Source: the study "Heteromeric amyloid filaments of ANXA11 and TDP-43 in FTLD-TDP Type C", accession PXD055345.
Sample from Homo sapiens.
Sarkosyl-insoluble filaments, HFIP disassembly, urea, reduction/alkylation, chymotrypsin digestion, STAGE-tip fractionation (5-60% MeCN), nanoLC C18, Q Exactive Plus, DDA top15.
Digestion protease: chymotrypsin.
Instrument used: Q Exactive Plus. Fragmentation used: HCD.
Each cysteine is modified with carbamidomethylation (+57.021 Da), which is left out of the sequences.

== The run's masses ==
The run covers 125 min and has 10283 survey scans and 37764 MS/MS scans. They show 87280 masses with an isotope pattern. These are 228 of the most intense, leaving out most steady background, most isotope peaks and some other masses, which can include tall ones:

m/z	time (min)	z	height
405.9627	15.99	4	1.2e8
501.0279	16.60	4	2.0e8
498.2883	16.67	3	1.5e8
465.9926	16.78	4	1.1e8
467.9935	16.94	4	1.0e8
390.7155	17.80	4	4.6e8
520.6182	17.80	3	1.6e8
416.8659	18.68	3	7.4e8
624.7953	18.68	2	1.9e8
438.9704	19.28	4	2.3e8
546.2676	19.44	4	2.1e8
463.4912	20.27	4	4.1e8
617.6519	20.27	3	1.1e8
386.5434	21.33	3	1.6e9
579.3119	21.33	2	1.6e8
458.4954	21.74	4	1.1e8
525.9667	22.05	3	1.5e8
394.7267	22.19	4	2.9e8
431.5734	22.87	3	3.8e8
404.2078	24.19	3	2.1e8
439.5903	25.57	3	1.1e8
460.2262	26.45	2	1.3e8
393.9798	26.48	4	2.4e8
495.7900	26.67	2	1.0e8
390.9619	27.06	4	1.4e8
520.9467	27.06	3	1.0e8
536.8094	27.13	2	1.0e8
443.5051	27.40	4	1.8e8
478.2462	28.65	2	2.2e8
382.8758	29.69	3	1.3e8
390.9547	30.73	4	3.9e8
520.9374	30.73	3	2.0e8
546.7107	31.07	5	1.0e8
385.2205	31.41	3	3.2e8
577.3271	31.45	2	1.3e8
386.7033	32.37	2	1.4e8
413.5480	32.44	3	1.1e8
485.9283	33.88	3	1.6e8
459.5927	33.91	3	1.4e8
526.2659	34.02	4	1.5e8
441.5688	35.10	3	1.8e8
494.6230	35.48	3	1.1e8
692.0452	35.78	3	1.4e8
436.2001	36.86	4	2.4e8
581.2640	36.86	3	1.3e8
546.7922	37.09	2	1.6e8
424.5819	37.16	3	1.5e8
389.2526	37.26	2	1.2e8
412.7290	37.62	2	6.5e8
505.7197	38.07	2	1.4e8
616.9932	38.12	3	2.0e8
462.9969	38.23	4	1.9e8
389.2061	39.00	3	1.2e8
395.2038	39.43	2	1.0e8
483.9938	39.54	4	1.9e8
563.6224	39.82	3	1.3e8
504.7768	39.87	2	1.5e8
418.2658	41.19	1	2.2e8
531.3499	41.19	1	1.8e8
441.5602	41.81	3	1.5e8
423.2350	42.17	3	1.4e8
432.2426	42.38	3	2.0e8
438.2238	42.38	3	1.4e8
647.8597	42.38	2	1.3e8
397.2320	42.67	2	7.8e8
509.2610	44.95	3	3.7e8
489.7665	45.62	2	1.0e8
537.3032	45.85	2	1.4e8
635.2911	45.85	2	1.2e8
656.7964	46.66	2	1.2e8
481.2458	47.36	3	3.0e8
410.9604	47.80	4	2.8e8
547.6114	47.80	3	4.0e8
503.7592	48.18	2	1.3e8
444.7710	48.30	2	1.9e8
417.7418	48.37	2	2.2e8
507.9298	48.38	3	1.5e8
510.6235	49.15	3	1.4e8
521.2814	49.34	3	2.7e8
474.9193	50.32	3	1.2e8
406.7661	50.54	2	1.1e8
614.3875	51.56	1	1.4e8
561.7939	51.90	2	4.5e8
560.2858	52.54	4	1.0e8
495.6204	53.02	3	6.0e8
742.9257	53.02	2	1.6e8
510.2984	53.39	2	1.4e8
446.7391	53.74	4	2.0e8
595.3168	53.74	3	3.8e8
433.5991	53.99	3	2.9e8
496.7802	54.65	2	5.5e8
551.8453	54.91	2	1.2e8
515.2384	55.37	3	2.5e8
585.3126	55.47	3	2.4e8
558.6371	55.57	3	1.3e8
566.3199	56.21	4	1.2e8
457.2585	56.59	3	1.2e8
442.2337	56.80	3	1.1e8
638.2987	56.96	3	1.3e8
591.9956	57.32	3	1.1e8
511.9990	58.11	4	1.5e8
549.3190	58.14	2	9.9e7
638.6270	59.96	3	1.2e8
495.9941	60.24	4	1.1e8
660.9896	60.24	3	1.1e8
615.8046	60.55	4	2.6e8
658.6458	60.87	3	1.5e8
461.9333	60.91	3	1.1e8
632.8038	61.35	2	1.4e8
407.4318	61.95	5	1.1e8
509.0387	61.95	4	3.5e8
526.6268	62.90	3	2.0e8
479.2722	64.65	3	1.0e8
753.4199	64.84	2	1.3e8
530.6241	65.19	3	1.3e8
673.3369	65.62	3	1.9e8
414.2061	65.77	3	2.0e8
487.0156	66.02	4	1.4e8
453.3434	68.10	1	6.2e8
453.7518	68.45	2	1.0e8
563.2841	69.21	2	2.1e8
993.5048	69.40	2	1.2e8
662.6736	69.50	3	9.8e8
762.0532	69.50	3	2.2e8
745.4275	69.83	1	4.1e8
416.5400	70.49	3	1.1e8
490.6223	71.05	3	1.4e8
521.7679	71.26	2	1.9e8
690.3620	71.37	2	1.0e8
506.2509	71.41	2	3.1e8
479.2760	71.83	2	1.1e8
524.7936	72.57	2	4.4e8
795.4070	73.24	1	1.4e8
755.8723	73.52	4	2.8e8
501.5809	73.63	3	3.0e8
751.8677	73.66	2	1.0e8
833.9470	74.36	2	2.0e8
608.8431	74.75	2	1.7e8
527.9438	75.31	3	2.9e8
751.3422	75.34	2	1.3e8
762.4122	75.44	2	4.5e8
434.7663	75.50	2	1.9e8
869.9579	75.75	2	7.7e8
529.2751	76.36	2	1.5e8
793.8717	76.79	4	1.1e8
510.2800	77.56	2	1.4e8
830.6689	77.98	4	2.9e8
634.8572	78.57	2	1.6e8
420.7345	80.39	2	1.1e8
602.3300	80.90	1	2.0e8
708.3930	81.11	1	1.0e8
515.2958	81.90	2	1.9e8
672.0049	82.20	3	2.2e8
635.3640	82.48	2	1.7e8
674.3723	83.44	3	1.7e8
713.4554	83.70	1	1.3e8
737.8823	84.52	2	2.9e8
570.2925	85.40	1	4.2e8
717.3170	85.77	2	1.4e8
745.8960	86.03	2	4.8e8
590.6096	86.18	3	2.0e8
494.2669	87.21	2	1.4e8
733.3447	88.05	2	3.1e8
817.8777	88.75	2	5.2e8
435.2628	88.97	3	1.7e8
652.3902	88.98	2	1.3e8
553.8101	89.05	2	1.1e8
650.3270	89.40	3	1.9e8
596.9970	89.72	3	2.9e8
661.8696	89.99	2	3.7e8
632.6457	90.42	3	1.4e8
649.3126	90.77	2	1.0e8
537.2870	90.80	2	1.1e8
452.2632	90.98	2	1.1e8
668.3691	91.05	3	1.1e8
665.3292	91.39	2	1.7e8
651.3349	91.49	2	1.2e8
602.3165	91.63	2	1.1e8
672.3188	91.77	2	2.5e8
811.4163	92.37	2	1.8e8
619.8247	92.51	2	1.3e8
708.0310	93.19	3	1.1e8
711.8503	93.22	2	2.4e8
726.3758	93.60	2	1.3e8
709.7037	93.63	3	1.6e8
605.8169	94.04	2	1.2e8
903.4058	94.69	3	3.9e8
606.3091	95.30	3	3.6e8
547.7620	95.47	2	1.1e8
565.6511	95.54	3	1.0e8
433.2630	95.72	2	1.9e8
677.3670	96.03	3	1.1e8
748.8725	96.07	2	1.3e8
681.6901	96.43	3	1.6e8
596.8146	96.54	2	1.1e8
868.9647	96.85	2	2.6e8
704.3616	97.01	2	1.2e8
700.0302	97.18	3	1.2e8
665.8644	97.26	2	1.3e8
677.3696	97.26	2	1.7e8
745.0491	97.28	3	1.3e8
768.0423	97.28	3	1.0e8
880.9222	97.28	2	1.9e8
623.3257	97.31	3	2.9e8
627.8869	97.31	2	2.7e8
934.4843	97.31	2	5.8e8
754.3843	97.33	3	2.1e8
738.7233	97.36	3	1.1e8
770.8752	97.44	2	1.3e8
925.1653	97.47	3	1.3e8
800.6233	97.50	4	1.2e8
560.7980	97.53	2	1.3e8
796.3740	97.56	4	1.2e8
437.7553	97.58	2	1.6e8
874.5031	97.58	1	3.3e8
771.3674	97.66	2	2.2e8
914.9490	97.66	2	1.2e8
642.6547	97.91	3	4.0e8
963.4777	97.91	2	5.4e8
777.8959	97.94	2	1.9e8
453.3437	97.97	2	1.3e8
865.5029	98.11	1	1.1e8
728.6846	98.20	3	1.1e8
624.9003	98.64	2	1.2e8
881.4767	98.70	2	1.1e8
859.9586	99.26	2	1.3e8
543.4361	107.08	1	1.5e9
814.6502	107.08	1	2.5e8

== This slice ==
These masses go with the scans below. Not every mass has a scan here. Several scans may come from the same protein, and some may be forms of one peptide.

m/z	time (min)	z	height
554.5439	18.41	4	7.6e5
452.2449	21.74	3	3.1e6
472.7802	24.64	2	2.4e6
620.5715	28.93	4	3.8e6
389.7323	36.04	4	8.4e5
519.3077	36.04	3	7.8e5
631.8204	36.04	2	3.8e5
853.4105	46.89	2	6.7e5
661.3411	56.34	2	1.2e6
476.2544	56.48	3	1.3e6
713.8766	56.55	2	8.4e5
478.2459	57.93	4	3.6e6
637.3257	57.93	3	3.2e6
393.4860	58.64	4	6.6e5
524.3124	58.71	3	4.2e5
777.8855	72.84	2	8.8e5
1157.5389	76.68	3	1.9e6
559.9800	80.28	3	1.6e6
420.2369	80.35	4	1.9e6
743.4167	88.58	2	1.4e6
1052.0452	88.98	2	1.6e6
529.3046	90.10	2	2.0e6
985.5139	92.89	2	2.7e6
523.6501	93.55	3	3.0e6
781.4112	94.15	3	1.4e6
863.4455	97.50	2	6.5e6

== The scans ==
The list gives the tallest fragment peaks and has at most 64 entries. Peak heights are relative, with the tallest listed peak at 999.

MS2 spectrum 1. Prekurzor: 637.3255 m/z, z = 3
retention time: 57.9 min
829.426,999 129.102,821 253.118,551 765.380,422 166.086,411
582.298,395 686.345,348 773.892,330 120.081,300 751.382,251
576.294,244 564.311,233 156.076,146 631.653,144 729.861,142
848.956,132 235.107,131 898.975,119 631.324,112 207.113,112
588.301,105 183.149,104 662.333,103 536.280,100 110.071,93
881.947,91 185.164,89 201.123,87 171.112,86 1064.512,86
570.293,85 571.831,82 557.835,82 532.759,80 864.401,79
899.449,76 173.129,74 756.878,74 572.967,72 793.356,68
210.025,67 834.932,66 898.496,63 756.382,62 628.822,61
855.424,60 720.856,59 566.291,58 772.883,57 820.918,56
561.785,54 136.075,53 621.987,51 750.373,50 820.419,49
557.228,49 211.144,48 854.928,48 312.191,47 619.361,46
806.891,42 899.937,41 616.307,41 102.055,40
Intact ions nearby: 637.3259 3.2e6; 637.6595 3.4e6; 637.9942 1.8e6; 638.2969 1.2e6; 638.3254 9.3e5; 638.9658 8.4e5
Ion assignments:
m/z 102.055: imm(E)
m/z 120.081: imm(F)
m/z 166.086: y1
m/z 171.112: internal LG
m/z 173.129: a2
m/z 201.123: b2
m/z 235.107: y2-H2O
m/z 253.118: y2
m/z 564.311: b10++
m/z 631.324: precursor-H2O+++
m/z 631.653: precursor-NH3+++
m/z 662.333: y11++
m/z 686.345: b12++
m/z 720.856: b13-H2O++
m/z 729.861: b13++
m/z 765.380: b14++
m/z 820.419: b15-H2O++
m/z 820.918: b15-NH3++
m/z 829.426: b15++
m/z 855.424: y15++
Proposed peptide: ISLGTDRRLDEDSAKSF - 99%

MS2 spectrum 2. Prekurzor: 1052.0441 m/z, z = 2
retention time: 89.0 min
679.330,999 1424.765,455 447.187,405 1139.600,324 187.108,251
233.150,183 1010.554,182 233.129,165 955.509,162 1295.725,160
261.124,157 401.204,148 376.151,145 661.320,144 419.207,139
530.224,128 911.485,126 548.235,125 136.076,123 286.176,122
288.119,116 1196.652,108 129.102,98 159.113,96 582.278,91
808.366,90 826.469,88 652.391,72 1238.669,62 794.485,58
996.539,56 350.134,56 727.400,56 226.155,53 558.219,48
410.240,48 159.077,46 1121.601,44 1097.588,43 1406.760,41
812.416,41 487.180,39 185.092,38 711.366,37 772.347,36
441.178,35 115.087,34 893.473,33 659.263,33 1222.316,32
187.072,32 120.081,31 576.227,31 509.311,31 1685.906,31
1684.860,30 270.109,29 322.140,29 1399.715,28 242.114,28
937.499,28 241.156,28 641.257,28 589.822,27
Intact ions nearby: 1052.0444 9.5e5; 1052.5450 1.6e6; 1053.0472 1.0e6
Ion assignments:
m/z 136.076: imm(Y)
m/z 159.077: internal N(+0.98)A-CO
m/z 159.113: a2
m/z 185.092: internal PS
m/z 187.072: internal N(+0.98)A
m/z 187.108: b2
m/z 226.155: internal PK
m/z 233.129: internal PY-CO
m/z 233.150: y2
m/z 261.124: internal PY
m/z 270.109: internal N(+0.98)AT-H2O
m/z 286.176: b3
m/z 288.119: internal N(+0.98)AT
m/z 350.134: internal YN(+0.98)A
m/z 376.151: internal PYN(+0.98)
m/z 401.204: y4-H2O
m/z 410.240: internal PSPK
m/z 447.187: internal PYN(+0.98)A
m/z 509.311: internal PSPKV
m/z 548.235: internal PYN(+0.98)AT
m/z 582.278: y5
m/z 589.822: b12-H2O++
m/z 661.320: y6-H2O
m/z 679.330: y6
m/z 794.485: b8
m/z 808.366: y7
m/z 996.539: b10
m/z 1097.588: b11
m/z 1196.652: b12
m/z 1295.725: b13
m/z 1406.760: b14-H2O
m/z 1424.765: b14
Proposed peptide: SVVPSPKVSDTVVEPYN(+0.98)ATL - 98%

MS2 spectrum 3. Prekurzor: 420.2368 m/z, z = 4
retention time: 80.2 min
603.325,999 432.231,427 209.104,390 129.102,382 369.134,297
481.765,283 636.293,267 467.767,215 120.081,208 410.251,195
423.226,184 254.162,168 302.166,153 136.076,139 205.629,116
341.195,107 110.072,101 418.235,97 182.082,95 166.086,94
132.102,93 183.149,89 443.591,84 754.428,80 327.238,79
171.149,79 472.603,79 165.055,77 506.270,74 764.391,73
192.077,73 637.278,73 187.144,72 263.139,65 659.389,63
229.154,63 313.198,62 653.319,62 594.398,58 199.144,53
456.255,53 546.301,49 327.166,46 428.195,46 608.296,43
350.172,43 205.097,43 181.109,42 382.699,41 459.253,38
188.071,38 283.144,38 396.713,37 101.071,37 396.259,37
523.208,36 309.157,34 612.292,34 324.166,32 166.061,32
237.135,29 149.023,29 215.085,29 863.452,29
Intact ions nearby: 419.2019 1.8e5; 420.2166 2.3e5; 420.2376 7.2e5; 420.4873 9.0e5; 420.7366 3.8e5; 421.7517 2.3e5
Ion assignments:
m/z 110.072: imm(H)
m/z 120.081: imm(F)
m/z 166.086: y1
m/z 171.149: internal VV-CO
m/z 181.109: a2
m/z 199.144: internal VV
m/z 209.104: b2
m/z 254.162: internal PR
m/z 263.139: y2
m/z 302.166: y5++
m/z 327.238: internal KVV
m/z 341.195: internal PRS
m/z 350.172: y3
m/z 369.134: b3
m/z 382.699: b7++
m/z 396.259: internal PGIK
m/z 423.226: b8-H2O++
m/z 428.195: internal CPGI
m/z 432.231: b8++
m/z 443.591: b12+++
m/z 472.603: b13+++
m/z 481.765: b9++
m/z 506.270: y4
m/z 523.208: b5
m/z 594.398: internal PGIKVV
m/z 603.325: y5
m/z 608.296: a6
m/z 636.293: b6
m/z 764.391: b7
m/z 863.452: b8
Proposed peptide: AHCPGIKVVIPRSPF - 99%

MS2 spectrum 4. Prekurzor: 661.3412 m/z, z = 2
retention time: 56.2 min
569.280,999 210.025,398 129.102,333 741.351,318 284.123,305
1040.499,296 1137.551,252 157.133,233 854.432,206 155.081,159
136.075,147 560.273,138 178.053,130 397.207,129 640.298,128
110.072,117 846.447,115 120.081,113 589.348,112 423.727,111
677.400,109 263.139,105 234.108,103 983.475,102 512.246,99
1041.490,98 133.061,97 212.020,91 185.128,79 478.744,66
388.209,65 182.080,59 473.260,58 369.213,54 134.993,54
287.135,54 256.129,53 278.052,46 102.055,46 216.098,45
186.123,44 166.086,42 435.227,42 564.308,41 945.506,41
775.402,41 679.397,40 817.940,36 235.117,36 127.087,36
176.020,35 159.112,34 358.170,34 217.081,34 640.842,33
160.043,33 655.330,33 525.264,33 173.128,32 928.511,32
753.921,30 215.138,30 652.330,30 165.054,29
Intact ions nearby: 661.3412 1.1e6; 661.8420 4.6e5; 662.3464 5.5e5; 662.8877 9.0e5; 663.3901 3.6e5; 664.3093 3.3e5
Ion assignments:
m/z 102.055: imm(E)
m/z 127.087: internal PG-CO
m/z 136.075: imm(Y)
m/z 155.081: internal PG
m/z 157.133: a2
m/z 182.080: y1
m/z 185.128: b2
m/z 215.138: internal LT
m/z 216.098: internal QS
m/z 284.123: internal PGE
m/z 397.207: internal LPGE
m/z 512.246: y4
m/z 560.273: y10-H2O++
m/z 569.280: y10++
m/z 640.298: y5
m/z 652.330: precursor-H2O++
m/z 741.351: y6
m/z 854.432: y7
m/z 983.475: y8
m/z 1040.499: y9
m/z 1137.551: y10
Proposed peptide: ALPGELTQSRSY - 99%

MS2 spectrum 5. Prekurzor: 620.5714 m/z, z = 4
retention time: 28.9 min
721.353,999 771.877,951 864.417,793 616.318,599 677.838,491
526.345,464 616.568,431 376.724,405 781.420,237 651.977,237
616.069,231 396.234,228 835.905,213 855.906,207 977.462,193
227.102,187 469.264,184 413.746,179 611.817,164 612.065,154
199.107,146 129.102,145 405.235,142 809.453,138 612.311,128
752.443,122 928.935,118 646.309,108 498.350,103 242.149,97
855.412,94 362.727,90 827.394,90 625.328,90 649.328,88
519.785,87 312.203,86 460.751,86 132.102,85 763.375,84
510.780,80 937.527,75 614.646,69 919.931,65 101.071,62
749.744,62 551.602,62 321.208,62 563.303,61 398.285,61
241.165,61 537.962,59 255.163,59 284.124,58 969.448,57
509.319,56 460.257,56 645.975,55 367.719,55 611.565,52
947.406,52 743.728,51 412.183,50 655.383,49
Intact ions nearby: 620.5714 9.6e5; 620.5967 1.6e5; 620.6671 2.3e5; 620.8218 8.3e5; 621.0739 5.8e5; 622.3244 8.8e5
Ion assignments:
m/z 101.071: imm(Q)
m/z 199.107: internal PE-CO
m/z 227.102: internal PE
m/z 242.149: internal LQ
m/z 255.163: b4-NH3++
m/z 284.124: internal PEG
m/z 312.203: b5++
m/z 367.719: b6-H2O++
m/z 376.724: b6++
m/z 396.234: b7-H2O++
m/z 398.285: b3
m/z 405.235: b7++
m/z 412.183: internal QPEG
m/z 460.257: b8-H2O++
m/z 460.751: b8-NH3++
m/z 469.264: b8++
m/z 498.350: a4
m/z 509.319: b4-NH3
m/z 510.780: b9-H2O++
m/z 519.785: b9++
m/z 526.345: b4
m/z 563.303: b10++
m/z 616.069: precursor-H2O++++
m/z 616.318: precursor-NH3++++
m/z 616.568: precursor-NH3++++ 13C
m/z 625.328: y5
m/z 649.328: y12++
m/z 651.977: y19+++
m/z 677.838: y13++
m/z 721.353: y14++
m/z 752.443: b6
m/z 771.877: y15++
m/z 781.420: y7
m/z 809.453: b7
m/z 827.394: y16-NH3++
m/z 835.905: y16++
m/z 855.412: y17-H2O++
m/z 855.906: y17-NH3++
m/z 864.417: y17++
m/z 919.931: y18-H2O++
m/z 928.935: y18++
m/z 937.527: b8
m/z 977.462: y19++
Proposed peptide: RKLQPEGQTSGSSRADGVSVRTY - 99%

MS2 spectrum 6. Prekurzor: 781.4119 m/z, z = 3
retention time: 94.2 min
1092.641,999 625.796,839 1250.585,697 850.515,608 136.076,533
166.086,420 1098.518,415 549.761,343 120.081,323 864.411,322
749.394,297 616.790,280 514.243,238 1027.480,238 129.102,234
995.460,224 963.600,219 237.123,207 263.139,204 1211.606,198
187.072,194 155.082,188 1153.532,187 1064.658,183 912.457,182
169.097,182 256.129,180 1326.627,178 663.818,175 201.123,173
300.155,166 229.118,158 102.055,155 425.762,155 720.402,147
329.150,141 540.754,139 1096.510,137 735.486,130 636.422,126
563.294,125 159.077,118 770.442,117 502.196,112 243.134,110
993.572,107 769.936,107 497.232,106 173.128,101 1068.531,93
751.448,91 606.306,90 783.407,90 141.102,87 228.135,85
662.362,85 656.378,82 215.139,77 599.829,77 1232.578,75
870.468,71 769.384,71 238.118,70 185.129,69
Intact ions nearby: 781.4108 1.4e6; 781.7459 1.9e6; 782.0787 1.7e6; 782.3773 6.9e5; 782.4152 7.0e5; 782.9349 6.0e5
Ion assignments:
m/z 102.055: imm(E)
m/z 120.081: imm(F)
m/z 155.082: internal PG
m/z 159.077: internal GT
m/z 166.086: y1
m/z 201.123: internal DL-CO
m/z 215.139: internal LE-CO
m/z 229.118: internal DL
m/z 238.118: internal PGT-H2O
m/z 243.134: internal LE
m/z 256.129: internal PGT
m/z 263.139: y2
m/z 425.762: b8++
m/z 502.196: internal PGTMD
m/z 563.294: y5
m/z 616.790: y12-H2O++
m/z 625.796: y12++
m/z 636.422: b6
m/z 662.362: y6
m/z 735.486: b7
m/z 749.394: y7
m/z 850.515: b8
m/z 963.600: b9
m/z 995.460: y9
m/z 1092.641: b10
m/z 1096.510: y10
m/z 1153.532: y11
m/z 1232.578: y12-H2O
m/z 1250.585: y12
Proposed peptide: VPRAVLVDLEPGTMDSVRSGPF - 99%

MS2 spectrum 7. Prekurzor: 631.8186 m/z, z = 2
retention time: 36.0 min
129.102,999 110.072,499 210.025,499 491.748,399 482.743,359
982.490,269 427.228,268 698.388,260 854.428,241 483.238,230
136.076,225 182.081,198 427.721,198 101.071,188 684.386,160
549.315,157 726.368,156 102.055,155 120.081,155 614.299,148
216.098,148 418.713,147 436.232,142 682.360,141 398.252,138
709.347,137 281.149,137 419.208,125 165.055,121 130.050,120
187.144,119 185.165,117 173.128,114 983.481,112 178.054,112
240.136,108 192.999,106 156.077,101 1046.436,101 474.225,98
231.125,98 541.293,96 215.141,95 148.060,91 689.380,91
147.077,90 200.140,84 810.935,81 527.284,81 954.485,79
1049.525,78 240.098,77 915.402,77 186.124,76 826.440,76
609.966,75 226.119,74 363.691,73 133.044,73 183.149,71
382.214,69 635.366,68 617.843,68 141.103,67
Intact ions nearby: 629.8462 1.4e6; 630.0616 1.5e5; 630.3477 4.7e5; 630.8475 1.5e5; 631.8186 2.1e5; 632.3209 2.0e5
Ion assignments:
m/z 101.071: a1
m/z 133.044: imm(C(cam))
m/z 136.076: imm(Y)
m/z 182.081: y1
m/z 281.149: y2
m/z 363.691: b6++
m/z 398.252: b3
m/z 418.713: b7-H2O++
m/z 419.208: b7-NH3++
m/z 427.721: b7++
m/z 482.743: b8-H2O++
m/z 483.238: b8-NH3++
m/z 491.748: b8++
m/z 549.315: b5-NH3
m/z 709.347: b6-NH3
m/z 726.368: b6
m/z 826.440: a7
m/z 854.428: b7
m/z 982.490: b8
Proposed peptide: QLRPACQQVY - 99%

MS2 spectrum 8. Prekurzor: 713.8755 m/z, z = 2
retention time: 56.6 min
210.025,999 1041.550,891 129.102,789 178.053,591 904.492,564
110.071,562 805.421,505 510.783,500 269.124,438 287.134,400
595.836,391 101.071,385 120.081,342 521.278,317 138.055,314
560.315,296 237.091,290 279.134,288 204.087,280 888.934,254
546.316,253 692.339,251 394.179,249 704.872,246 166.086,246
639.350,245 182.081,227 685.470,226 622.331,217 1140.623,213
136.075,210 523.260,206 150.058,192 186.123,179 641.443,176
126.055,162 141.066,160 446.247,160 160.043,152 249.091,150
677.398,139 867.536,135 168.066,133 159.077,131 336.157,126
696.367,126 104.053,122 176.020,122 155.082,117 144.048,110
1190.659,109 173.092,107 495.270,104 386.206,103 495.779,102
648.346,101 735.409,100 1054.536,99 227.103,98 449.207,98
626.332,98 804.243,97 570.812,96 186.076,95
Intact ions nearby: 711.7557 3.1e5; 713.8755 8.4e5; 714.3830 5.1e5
Ion assignments:
m/z 101.071: imm(Q)
m/z 104.053: imm(M)
m/z 110.071: imm(H)
m/z 141.066: b2-H2O
m/z 150.058: y1
m/z 159.077: b2
m/z 237.091: y2
m/z 269.124: b3-H2O
m/z 287.134: b3
m/z 386.206: b4
m/z 495.270: a5
m/z 510.783: b9++
m/z 521.278: y9++
m/z 523.260: b5
m/z 560.315: b10++
m/z 570.812: y10++
m/z 595.836: b11++
m/z 622.331: b6
m/z 626.332: y11-NH3++
m/z 639.350: b12++
m/z 692.339: y6
m/z 704.872: precursor-H2O++
m/z 735.409: b7
m/z 805.421: y7
m/z 904.492: y8
m/z 1041.550: y9
m/z 1140.623: y10
m/z 1190.659: b11
Proposed peptide: GTQVHVIREVASM - 99%

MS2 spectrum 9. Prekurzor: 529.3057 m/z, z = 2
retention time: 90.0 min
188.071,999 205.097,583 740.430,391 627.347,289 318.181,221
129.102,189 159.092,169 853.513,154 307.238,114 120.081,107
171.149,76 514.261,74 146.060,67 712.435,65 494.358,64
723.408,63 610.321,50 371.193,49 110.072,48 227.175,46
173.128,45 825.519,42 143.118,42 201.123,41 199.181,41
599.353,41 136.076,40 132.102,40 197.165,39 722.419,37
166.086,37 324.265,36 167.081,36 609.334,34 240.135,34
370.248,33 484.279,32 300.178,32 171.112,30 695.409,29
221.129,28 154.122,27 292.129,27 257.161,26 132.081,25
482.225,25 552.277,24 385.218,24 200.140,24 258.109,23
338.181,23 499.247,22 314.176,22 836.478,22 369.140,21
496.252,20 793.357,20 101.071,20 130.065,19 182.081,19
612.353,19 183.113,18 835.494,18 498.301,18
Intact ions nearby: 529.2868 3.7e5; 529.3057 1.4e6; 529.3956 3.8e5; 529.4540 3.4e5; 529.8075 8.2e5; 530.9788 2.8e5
Ion assignments:
m/z 101.071: imm(Q)
m/z 159.092: imm(W)
m/z 199.181: internal II-CO
m/z 205.097: y1
m/z 227.175: internal II
m/z 240.135: b2-NH3
m/z 257.161: b2
m/z 258.109: internal QE
m/z 314.176: b5++
m/z 318.181: y2
m/z 371.193: internal QEI
m/z 385.218: b3
m/z 484.279: internal QEII
m/z 496.252: b4-H2O
m/z 499.247: internal QQEI
m/z 514.261: b4
m/z 599.353: a5
m/z 609.334: b5-H2O
m/z 610.321: b5-NH3
m/z 627.347: b5
m/z 712.435: a6
m/z 722.419: b6-H2O
m/z 723.408: b6-NH3
m/z 740.430: b6
m/z 825.519: a7
m/z 853.513: b7
Proposed peptide: KQQEIILW - 99%

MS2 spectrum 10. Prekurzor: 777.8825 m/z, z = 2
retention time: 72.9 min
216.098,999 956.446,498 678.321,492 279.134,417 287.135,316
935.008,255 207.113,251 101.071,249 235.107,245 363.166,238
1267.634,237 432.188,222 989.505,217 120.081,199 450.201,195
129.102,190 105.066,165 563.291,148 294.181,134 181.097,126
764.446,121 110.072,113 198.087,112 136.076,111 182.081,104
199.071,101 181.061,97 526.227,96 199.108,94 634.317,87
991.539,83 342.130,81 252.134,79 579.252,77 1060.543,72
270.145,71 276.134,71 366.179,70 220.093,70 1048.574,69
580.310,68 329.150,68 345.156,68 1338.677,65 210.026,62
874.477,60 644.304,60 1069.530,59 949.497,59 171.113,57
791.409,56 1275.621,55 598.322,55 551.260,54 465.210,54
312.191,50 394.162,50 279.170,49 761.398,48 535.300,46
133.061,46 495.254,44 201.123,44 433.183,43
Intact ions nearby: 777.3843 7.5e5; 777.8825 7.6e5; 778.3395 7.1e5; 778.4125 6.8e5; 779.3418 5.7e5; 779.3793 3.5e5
Ion assignments:
m/z 101.071: imm(Q)
m/z 110.072: imm(H)
m/z 136.076: imm(Y)
m/z 171.113: internal PT-CO
m/z 181.097: internal PT-H2O
m/z 182.081: y1
m/z 198.087: b2-H2O
m/z 199.071: b2-NH3
m/z 199.108: internal PT
m/z 216.098: b2
m/z 252.134: internal APT-H2O
m/z 270.145: internal APT
m/z 279.134: y2
m/z 287.135: b3
m/z 294.181: internal PTL-H2O
m/z 312.191: internal PTL
m/z 366.179: b4-H2O
m/z 394.162: y3
m/z 563.291: internal PSGAHL
m/z 580.310: b6-H2O
m/z 598.322: b6
m/z 634.317: y12++
m/z 644.304: y5
m/z 956.446: y9
m/z 1069.530: y10
m/z 1267.634: y12
m/z 1275.621: b13
m/z 1338.677: y13
Proposed peptide: SQAPTLPSGAHLDPY at M+1 - 99%

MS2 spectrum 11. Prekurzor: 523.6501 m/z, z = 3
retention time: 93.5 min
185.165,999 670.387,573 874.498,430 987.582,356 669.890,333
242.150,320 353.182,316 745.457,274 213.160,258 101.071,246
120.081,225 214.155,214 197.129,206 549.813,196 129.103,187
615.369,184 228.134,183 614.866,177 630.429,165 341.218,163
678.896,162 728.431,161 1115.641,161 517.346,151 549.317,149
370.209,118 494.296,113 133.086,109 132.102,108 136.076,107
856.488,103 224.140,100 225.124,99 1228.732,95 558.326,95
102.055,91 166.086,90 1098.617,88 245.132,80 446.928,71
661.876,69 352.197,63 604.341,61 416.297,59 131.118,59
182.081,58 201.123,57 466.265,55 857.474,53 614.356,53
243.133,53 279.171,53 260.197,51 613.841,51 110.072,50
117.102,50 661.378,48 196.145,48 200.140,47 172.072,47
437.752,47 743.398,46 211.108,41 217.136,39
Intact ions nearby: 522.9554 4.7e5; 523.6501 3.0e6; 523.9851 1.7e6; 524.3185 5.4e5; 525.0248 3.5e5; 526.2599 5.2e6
Ion assignments:
m/z 101.071: imm(Q)
m/z 102.055: imm(E)
m/z 132.102: y1
m/z 185.165: a2
m/z 200.140: y3-NH3++
m/z 213.160: b2
m/z 214.155: internal QL-CO
m/z 225.124: internal IE-H2O
m/z 228.134: internal VQ
m/z 242.150: internal QL
m/z 243.133: internal IE
m/z 260.197: y2
m/z 341.218: b3
m/z 370.209: internal QLQ
m/z 416.297: y3
m/z 437.752: y7++
m/z 494.296: y8++
m/z 517.346: y4
m/z 549.317: y9-H2O++
m/z 549.813: y9-NH3++
m/z 558.326: y9++
m/z 614.866: y10++
m/z 615.369: y10++ 13C
m/z 630.429: y5
m/z 669.890: y11-H2O++
m/z 670.387: y11-NH3++
m/z 678.896: y11++
m/z 728.431: y12++
m/z 745.457: y6
m/z 856.488: y7-H2O
m/z 857.474: y7-NH3
m/z 874.498: y7
m/z 987.582: y8
m/z 1098.617: y9-NH3
m/z 1115.641: y9
m/z 1228.732: y10
Proposed peptide: IVQLQIEDLTRKL - 99%

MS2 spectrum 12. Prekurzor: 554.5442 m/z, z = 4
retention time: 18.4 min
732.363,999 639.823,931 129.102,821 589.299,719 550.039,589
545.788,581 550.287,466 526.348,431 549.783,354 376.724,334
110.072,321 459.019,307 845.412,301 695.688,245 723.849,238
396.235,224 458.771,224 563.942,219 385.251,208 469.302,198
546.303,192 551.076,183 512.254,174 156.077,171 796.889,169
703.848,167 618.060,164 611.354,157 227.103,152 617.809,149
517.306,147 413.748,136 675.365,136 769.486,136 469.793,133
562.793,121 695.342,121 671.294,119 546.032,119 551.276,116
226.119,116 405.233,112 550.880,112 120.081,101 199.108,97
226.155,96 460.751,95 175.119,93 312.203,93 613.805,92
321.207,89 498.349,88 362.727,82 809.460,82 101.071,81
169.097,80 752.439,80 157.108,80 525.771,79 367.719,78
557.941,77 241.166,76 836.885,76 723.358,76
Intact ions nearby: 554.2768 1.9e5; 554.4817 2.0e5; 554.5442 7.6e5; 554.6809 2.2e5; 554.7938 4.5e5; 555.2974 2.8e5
Compared with scan 5, this peptide measures about 264.11 Da lighter. Shared peaks include scan 5's b4, b5++, b6, b6++, b7 and b7++. Moved by the same mass, divided by the ion's charge: scan 5's y7 to 517.306 (y5 here), y13++ to 545.788 (y11++ here), y14++ to 589.299 (y12++ here), y15++ to 639.823 (y13++ here), y16++ to 703.848 (y14++ here).
Ion assignments:
m/z 101.071: imm(Q)
m/z 157.108: y1-H2O
m/z 175.119: y1
m/z 199.108: internal PE-CO
m/z 226.119: internal QP
m/z 227.103: internal PE
m/z 312.203: b5++
m/z 367.719: b6-H2O++
m/z 376.724: b6++
m/z 396.235: b7-H2O++
m/z 405.233: b7++
m/z 460.751: b8-NH3++
m/z 498.349: a4
m/z 517.306: y5
m/z 526.348: b4
m/z 545.788: y11++
m/z 550.039: precursor-H2O++++
m/z 550.287: precursor-NH3++++
m/z 563.942: y17+++
m/z 589.299: y12++
m/z 639.823: y13++
m/z 695.342: y14-NH3++
m/z 703.848: y14++
m/z 723.358: y15-H2O++
m/z 723.849: y15-NH3++
m/z 732.363: y15++
m/z 752.439: b6
m/z 796.889: y16++
m/z 809.460: b7
m/z 836.885: y17-NH3++
m/z 845.412: y17++
Proposed peptide: RKLQPEGQTSGSSRADGVSVR - 90%

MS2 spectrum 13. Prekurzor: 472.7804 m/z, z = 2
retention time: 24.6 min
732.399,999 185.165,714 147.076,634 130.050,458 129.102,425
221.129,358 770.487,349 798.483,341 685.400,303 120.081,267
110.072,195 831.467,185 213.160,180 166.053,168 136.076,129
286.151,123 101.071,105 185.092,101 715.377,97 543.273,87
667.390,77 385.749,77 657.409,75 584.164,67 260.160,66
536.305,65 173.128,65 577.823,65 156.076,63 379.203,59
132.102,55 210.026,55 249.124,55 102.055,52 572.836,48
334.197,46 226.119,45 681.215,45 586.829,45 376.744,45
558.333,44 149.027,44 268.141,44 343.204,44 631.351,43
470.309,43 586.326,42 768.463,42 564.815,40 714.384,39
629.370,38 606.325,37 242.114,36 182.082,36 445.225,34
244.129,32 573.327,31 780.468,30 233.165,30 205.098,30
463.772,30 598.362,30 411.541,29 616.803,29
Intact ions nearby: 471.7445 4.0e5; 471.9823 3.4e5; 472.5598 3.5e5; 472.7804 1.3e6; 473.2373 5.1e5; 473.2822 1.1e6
Ion assignments:
m/z 101.071: imm(Q)
m/z 130.050: y1-NH3
m/z 147.076: y1
m/z 185.165: a2
m/z 213.160: b2
m/z 260.160: y2
m/z 334.197: b6-H2O++
m/z 343.204: b6++
m/z 463.772: precursor-H2O++
m/z 470.309: b4
m/z 598.362: b5
m/z 631.351: y5
m/z 667.390: b6-H2O
m/z 685.400: b6
m/z 714.384: y6-H2O
m/z 715.377: y6-NH3
m/z 732.399: y6
m/z 770.487: a7
m/z 780.468: b7-H2O
m/z 798.483: b7
m/z 831.467: y7
Proposed peptide: LVTRQSLQ - 99%

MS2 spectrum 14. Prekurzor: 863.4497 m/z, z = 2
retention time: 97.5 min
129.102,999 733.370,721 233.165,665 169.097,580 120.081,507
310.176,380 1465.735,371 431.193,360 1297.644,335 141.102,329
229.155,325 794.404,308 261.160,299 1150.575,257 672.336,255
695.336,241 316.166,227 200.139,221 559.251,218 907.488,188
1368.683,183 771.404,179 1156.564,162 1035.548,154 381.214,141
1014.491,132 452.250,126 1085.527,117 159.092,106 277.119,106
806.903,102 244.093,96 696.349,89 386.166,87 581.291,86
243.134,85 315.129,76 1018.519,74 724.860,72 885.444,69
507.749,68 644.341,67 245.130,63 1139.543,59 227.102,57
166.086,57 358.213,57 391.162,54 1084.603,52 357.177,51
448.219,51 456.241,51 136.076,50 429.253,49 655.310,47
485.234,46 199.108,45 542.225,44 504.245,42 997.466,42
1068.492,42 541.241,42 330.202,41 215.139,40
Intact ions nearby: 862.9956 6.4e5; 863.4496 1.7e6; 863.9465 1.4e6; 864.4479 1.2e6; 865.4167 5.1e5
Ion assignments:
m/z 120.081: imm(F)
m/z 136.076: imm(Y)
m/z 141.102: internal PA-CO
m/z 169.097: internal PA
m/z 200.139: internal AK
m/z 233.165: a2
m/z 244.093: internal DQ
m/z 245.130: internal FP
m/z 261.160: b2
m/z 310.176: y2
m/z 315.129: internal NEA
m/z 316.166: internal FPA
m/z 357.177: internal DQI
m/z 358.213: b3
m/z 381.214: y3
m/z 386.166: internal NEAA
m/z 391.162: internal FDQ
m/z 429.253: b4
m/z 431.193: internal PAFD
m/z 452.250: y4
m/z 504.245: internal FDQI
m/z 559.251: internal PAFDQ
m/z 581.291: y5
m/z 672.336: internal PAFDQI
m/z 695.336: y6
m/z 724.860: y13-NH3++
m/z 733.370: y13++
m/z 794.404: y7
m/z 806.903: y14++
m/z 907.488: y8
m/z 1018.519: y9-NH3
m/z 1035.548: y9
m/z 1150.575: y10
m/z 1297.644: y11
m/z 1368.683: y12
m/z 1465.735: y13
Proposed peptide: IFPAFDQIVNEAAKY - 99%

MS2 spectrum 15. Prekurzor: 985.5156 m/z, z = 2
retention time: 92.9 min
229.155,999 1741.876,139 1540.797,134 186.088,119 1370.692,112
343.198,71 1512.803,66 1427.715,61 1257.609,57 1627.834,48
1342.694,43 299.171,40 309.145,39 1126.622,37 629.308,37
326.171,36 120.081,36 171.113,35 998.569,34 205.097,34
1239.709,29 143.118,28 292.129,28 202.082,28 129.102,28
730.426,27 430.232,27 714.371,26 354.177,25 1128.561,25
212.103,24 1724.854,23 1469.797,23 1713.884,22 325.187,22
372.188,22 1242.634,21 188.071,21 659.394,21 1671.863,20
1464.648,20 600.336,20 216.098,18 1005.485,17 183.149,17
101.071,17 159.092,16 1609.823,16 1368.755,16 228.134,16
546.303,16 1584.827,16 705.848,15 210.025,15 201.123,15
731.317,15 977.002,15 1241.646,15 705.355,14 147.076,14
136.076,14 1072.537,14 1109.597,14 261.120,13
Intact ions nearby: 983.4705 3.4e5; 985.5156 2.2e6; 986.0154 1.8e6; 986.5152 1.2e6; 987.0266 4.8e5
Ion assignments:
m/z 101.071: imm(Q)
m/z 143.118: internal IG-CO
m/z 171.113: internal IG
m/z 186.088: b2
m/z 201.123: internal LS
m/z 202.082: internal SN
m/z 212.103: internal NP
m/z 228.134: internal NL
m/z 229.155: y2
m/z 299.171: b3
m/z 325.187: y3-H2O
m/z 326.171: y3-NH3
m/z 343.198: y3
m/z 372.188: internal GISN
m/z 430.232: y4
m/z 600.336: y6
m/z 629.308: b11++
m/z 705.355: b13-H2O++
m/z 705.848: b13-NH3++
m/z 731.317: b7
m/z 977.002: precursor-NH3++
m/z 998.569: y9
m/z 1109.597: y10-NH3
m/z 1126.622: y10
m/z 1128.561: b10
m/z 1239.709: y11
m/z 1257.609: b11
m/z 1342.694: a12
m/z 1368.755: y12
m/z 1370.692: b12
m/z 1427.715: b13
m/z 1469.797: y13
m/z 1512.803: a14
m/z 1540.797: b14
m/z 1584.827: y14
m/z 1609.823: b15-H2O
m/z 1627.834: b15
m/z 1671.863: y15
m/z 1713.884: a16
m/z 1724.854: b16-NH3
m/z 1741.876: b16
Proposed peptide: ANLSDTEIQREIGISNPL - 99%

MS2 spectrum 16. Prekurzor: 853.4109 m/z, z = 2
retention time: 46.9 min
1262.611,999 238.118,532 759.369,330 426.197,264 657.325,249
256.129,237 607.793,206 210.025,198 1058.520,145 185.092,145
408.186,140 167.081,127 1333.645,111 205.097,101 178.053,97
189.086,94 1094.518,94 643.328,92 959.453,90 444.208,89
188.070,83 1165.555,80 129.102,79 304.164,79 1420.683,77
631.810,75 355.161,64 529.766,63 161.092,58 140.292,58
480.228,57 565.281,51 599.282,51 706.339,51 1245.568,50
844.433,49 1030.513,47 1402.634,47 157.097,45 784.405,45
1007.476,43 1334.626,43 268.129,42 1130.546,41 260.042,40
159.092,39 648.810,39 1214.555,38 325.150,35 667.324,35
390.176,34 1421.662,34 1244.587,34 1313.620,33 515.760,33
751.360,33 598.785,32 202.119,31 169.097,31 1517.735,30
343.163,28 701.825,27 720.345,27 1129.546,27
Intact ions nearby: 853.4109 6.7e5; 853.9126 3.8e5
Ion assignments:
m/z 157.097: internal SP-CO
m/z 159.092: imm(W)
m/z 161.092: a2
m/z 167.081: internal SP-H2O
m/z 169.097: internal AP
m/z 185.092: internal SP
m/z 189.086: b2
m/z 205.097: y1
m/z 238.118: internal PSA-H2O
m/z 256.129: internal PSA
m/z 268.129: b3-H2O
m/z 304.164: y2
m/z 355.161: b4-H2O
m/z 426.197: b5-H2O
m/z 444.208: b5
m/z 607.793: b13-NH3++
m/z 631.810: y12++
m/z 667.324: y13++
m/z 701.825: b15++
m/z 751.360: b16++
m/z 759.369: y15++
m/z 1007.476: y9
m/z 1094.518: y10
m/z 1130.546: b12
m/z 1165.555: y11
m/z 1214.555: b13-NH3
m/z 1244.587: y12-H2O
m/z 1245.568: y12-NH3
m/z 1262.611: y12
m/z 1333.645: y13
m/z 1402.634: b15
m/z 1420.683: y14
m/z 1517.735: y15
Proposed peptide: TSPSAPASSRTSTGNVW - 99%

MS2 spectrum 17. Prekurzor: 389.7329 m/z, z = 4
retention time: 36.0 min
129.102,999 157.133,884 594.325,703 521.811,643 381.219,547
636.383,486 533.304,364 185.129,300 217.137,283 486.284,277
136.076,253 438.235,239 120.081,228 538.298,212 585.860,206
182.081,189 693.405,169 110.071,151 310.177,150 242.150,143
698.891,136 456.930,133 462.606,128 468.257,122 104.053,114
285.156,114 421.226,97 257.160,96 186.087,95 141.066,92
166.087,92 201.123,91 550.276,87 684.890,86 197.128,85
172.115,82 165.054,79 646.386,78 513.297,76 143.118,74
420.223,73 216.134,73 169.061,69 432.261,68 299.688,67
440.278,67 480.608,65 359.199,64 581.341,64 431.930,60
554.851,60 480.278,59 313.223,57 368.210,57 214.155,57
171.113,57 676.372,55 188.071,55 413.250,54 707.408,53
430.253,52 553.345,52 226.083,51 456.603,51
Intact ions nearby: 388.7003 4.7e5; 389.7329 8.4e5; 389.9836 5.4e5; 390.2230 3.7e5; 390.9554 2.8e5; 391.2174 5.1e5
Ion assignments:
m/z 136.076: imm(Y)
m/z 143.118: a2
m/z 171.113: b2
m/z 182.081: y1
m/z 257.160: a3
m/z 285.156: b3
m/z 432.261: b8-NH3++
m/z 462.606: y11+++
m/z 486.284: y12+++
m/z 513.297: y8-NH3++
m/z 521.811: y8++
m/z 585.860: y9++
m/z 594.325: b6-NH3
m/z 636.383: y10++
m/z 676.372: y5
m/z 684.890: y11-NH3++
m/z 693.405: y11++
m/z 707.408: b7-NH3
Proposed peptide: VANTKPIRPRIQY - 95%

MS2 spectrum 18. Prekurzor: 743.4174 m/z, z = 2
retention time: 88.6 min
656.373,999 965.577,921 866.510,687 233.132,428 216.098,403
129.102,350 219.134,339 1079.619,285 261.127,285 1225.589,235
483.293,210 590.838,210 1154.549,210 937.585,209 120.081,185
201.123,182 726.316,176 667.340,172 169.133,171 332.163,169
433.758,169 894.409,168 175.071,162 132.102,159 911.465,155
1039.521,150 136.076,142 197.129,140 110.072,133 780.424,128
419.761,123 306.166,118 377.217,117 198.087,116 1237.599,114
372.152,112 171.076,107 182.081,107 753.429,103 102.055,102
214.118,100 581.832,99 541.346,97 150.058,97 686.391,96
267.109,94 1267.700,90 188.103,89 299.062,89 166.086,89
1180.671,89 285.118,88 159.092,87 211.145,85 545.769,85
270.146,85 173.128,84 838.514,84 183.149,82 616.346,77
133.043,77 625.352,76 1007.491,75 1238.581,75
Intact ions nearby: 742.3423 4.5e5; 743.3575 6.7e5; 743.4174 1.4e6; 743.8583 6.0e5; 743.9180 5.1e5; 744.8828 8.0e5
Ion assignments:
m/z 132.102: y1
m/z 175.071: internal SS
m/z 183.149: internal PL-CO
m/z 188.103: internal NT-CO
m/z 198.087: internal NT-H2O
m/z 201.123: y2-H2O
m/z 211.145: internal PL
m/z 214.118: internal VN
m/z 216.098: internal NT
m/z 219.134: y2
m/z 306.166: y3
m/z 377.217: b7++
m/z 433.758: b8++
m/z 483.293: b9++
m/z 541.346: b5
m/z 581.832: b11-H2O++
m/z 590.838: b11++
m/z 625.352: b12-H2O++
m/z 656.373: b6
m/z 753.429: b7
m/z 838.514: a8
m/z 866.510: b8
m/z 937.585: a9
m/z 965.577: b9
m/z 1079.619: b10
m/z 1180.671: b11
m/z 1267.700: b12
Proposed peptide: AVRTLDPLVNTSSL - 99%

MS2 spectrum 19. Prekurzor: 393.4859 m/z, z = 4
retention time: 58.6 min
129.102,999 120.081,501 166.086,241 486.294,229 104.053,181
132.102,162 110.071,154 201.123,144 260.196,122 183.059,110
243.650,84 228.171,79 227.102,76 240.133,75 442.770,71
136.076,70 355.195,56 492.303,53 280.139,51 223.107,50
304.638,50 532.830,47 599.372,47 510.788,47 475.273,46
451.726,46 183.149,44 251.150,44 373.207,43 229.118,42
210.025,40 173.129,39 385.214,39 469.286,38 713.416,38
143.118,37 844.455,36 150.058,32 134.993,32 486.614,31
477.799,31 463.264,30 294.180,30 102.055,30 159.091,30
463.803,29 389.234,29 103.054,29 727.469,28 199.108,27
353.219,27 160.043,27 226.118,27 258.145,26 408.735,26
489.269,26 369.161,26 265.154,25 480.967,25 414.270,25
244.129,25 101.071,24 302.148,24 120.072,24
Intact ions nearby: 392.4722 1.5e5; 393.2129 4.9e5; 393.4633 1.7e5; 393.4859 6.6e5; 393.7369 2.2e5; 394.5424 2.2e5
Ion assignments:
m/z 102.055: imm(E)
m/z 104.053: imm(M)
m/z 132.102: y1
m/z 243.650: y4++
m/z 260.196: y2
m/z 389.234: y3
m/z 486.294: y4
m/z 599.372: y5
m/z 727.469: y6
m/z 844.455: b7
Proposed peptide: MKEKDIVKLPEKL - 98%

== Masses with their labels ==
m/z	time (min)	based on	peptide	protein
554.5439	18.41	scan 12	RKLQPEGQTSGSSRADGVSVR	PPFIA3
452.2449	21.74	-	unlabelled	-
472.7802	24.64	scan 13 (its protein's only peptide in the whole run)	LVTRQSLQ	TAX1BP3 (rests on one peptide)
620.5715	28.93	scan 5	RKLQPEGQTSGSSRADGVSVRTY	PPFIA3
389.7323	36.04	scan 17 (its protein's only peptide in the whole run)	VANTKPIRPRIQY	SLC16A1 (rests on one peptide)
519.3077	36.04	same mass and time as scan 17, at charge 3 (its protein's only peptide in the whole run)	VANTKPIRPRIQY	SLC16A1 (rests on one peptide)
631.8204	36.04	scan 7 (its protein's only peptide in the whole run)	QLRPACQQVY	PITPNM2 (rests on one peptide)
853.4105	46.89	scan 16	TSPSAPASSRTSTGNVW	PPFIA3
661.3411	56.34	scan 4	ALPGELTQSRSY	VPS26A
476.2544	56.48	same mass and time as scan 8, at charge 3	GTQVHVIREVASM	BCKDHB
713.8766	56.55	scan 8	GTQVHVIREVASM	BCKDHB
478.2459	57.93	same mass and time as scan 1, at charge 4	ISLGTDRRLDEDSAKSF	PPFIA3
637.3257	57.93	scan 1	ISLGTDRRLDEDSAKSF	PPFIA3
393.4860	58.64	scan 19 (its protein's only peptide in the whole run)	MKEKDIVKLPEKL	OTULINL (rests on one peptide)
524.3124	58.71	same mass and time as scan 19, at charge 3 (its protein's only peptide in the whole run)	MKEKDIVKLPEKL	OTULINL (rests on one peptide)
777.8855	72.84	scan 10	SQAPTLPSGAHLDPY at M+1	PPFIA3
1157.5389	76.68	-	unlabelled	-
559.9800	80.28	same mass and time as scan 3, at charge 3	AHCPGIKVVIPRSPF	BCKDHB
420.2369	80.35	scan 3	AHCPGIKVVIPRSPF	BCKDHB
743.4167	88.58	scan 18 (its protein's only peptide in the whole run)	AVRTLDPLVNTSSL	AGTPBP1 (rests on one peptide)
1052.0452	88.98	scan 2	SVVPSPKVSDTVVEPYN(+0.98)ATL	TUBB4B (or a close relative)
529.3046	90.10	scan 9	KQQEIILW	VPS26A
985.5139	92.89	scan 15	ANLSDTEIQREIGISNPL	PPFIA3
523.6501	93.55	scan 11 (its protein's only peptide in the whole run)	IVQLQIEDLTRKL	SF1 (rests on one peptide)
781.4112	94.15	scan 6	VPRAVLVDLEPGTMDSVRSGPF	TUBB4B (or a close relative)
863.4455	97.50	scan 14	IFPAFDQIVNEAAKY	BCKDHB

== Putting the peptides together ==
- Scans 1, 5, 10, 12, 15 and 16: 6 peptides of Liprin-alpha-3 (PPFIA3, O75145). These scans cover residues 519-533, 872-889, 905-921, 1108-1124 and 1170-1192 of its 1194 residues.
- Scans 2 and 6: 2 peptides of Tubulin beta-4B chain (TUBB4B, P68371). These scans cover residues 60-81 and 168-187 of its 445 residues. Each could also come from a close relative.
- Scans 3, 8 and 14: 3 peptides of 2-oxoisovalerate dehydrogenase subunit beta, mitochondrial (BCKDHB, P21953). These scans cover residues 153-167, 205-219 and 278-290 of its 392 residues.
- Scans 4 and 9: 2 peptides of Vacuolar protein sorting-associated protein 26A (VPS26A, O75436). These scans cover residues 96-107 and 288-295 of its 327 residues.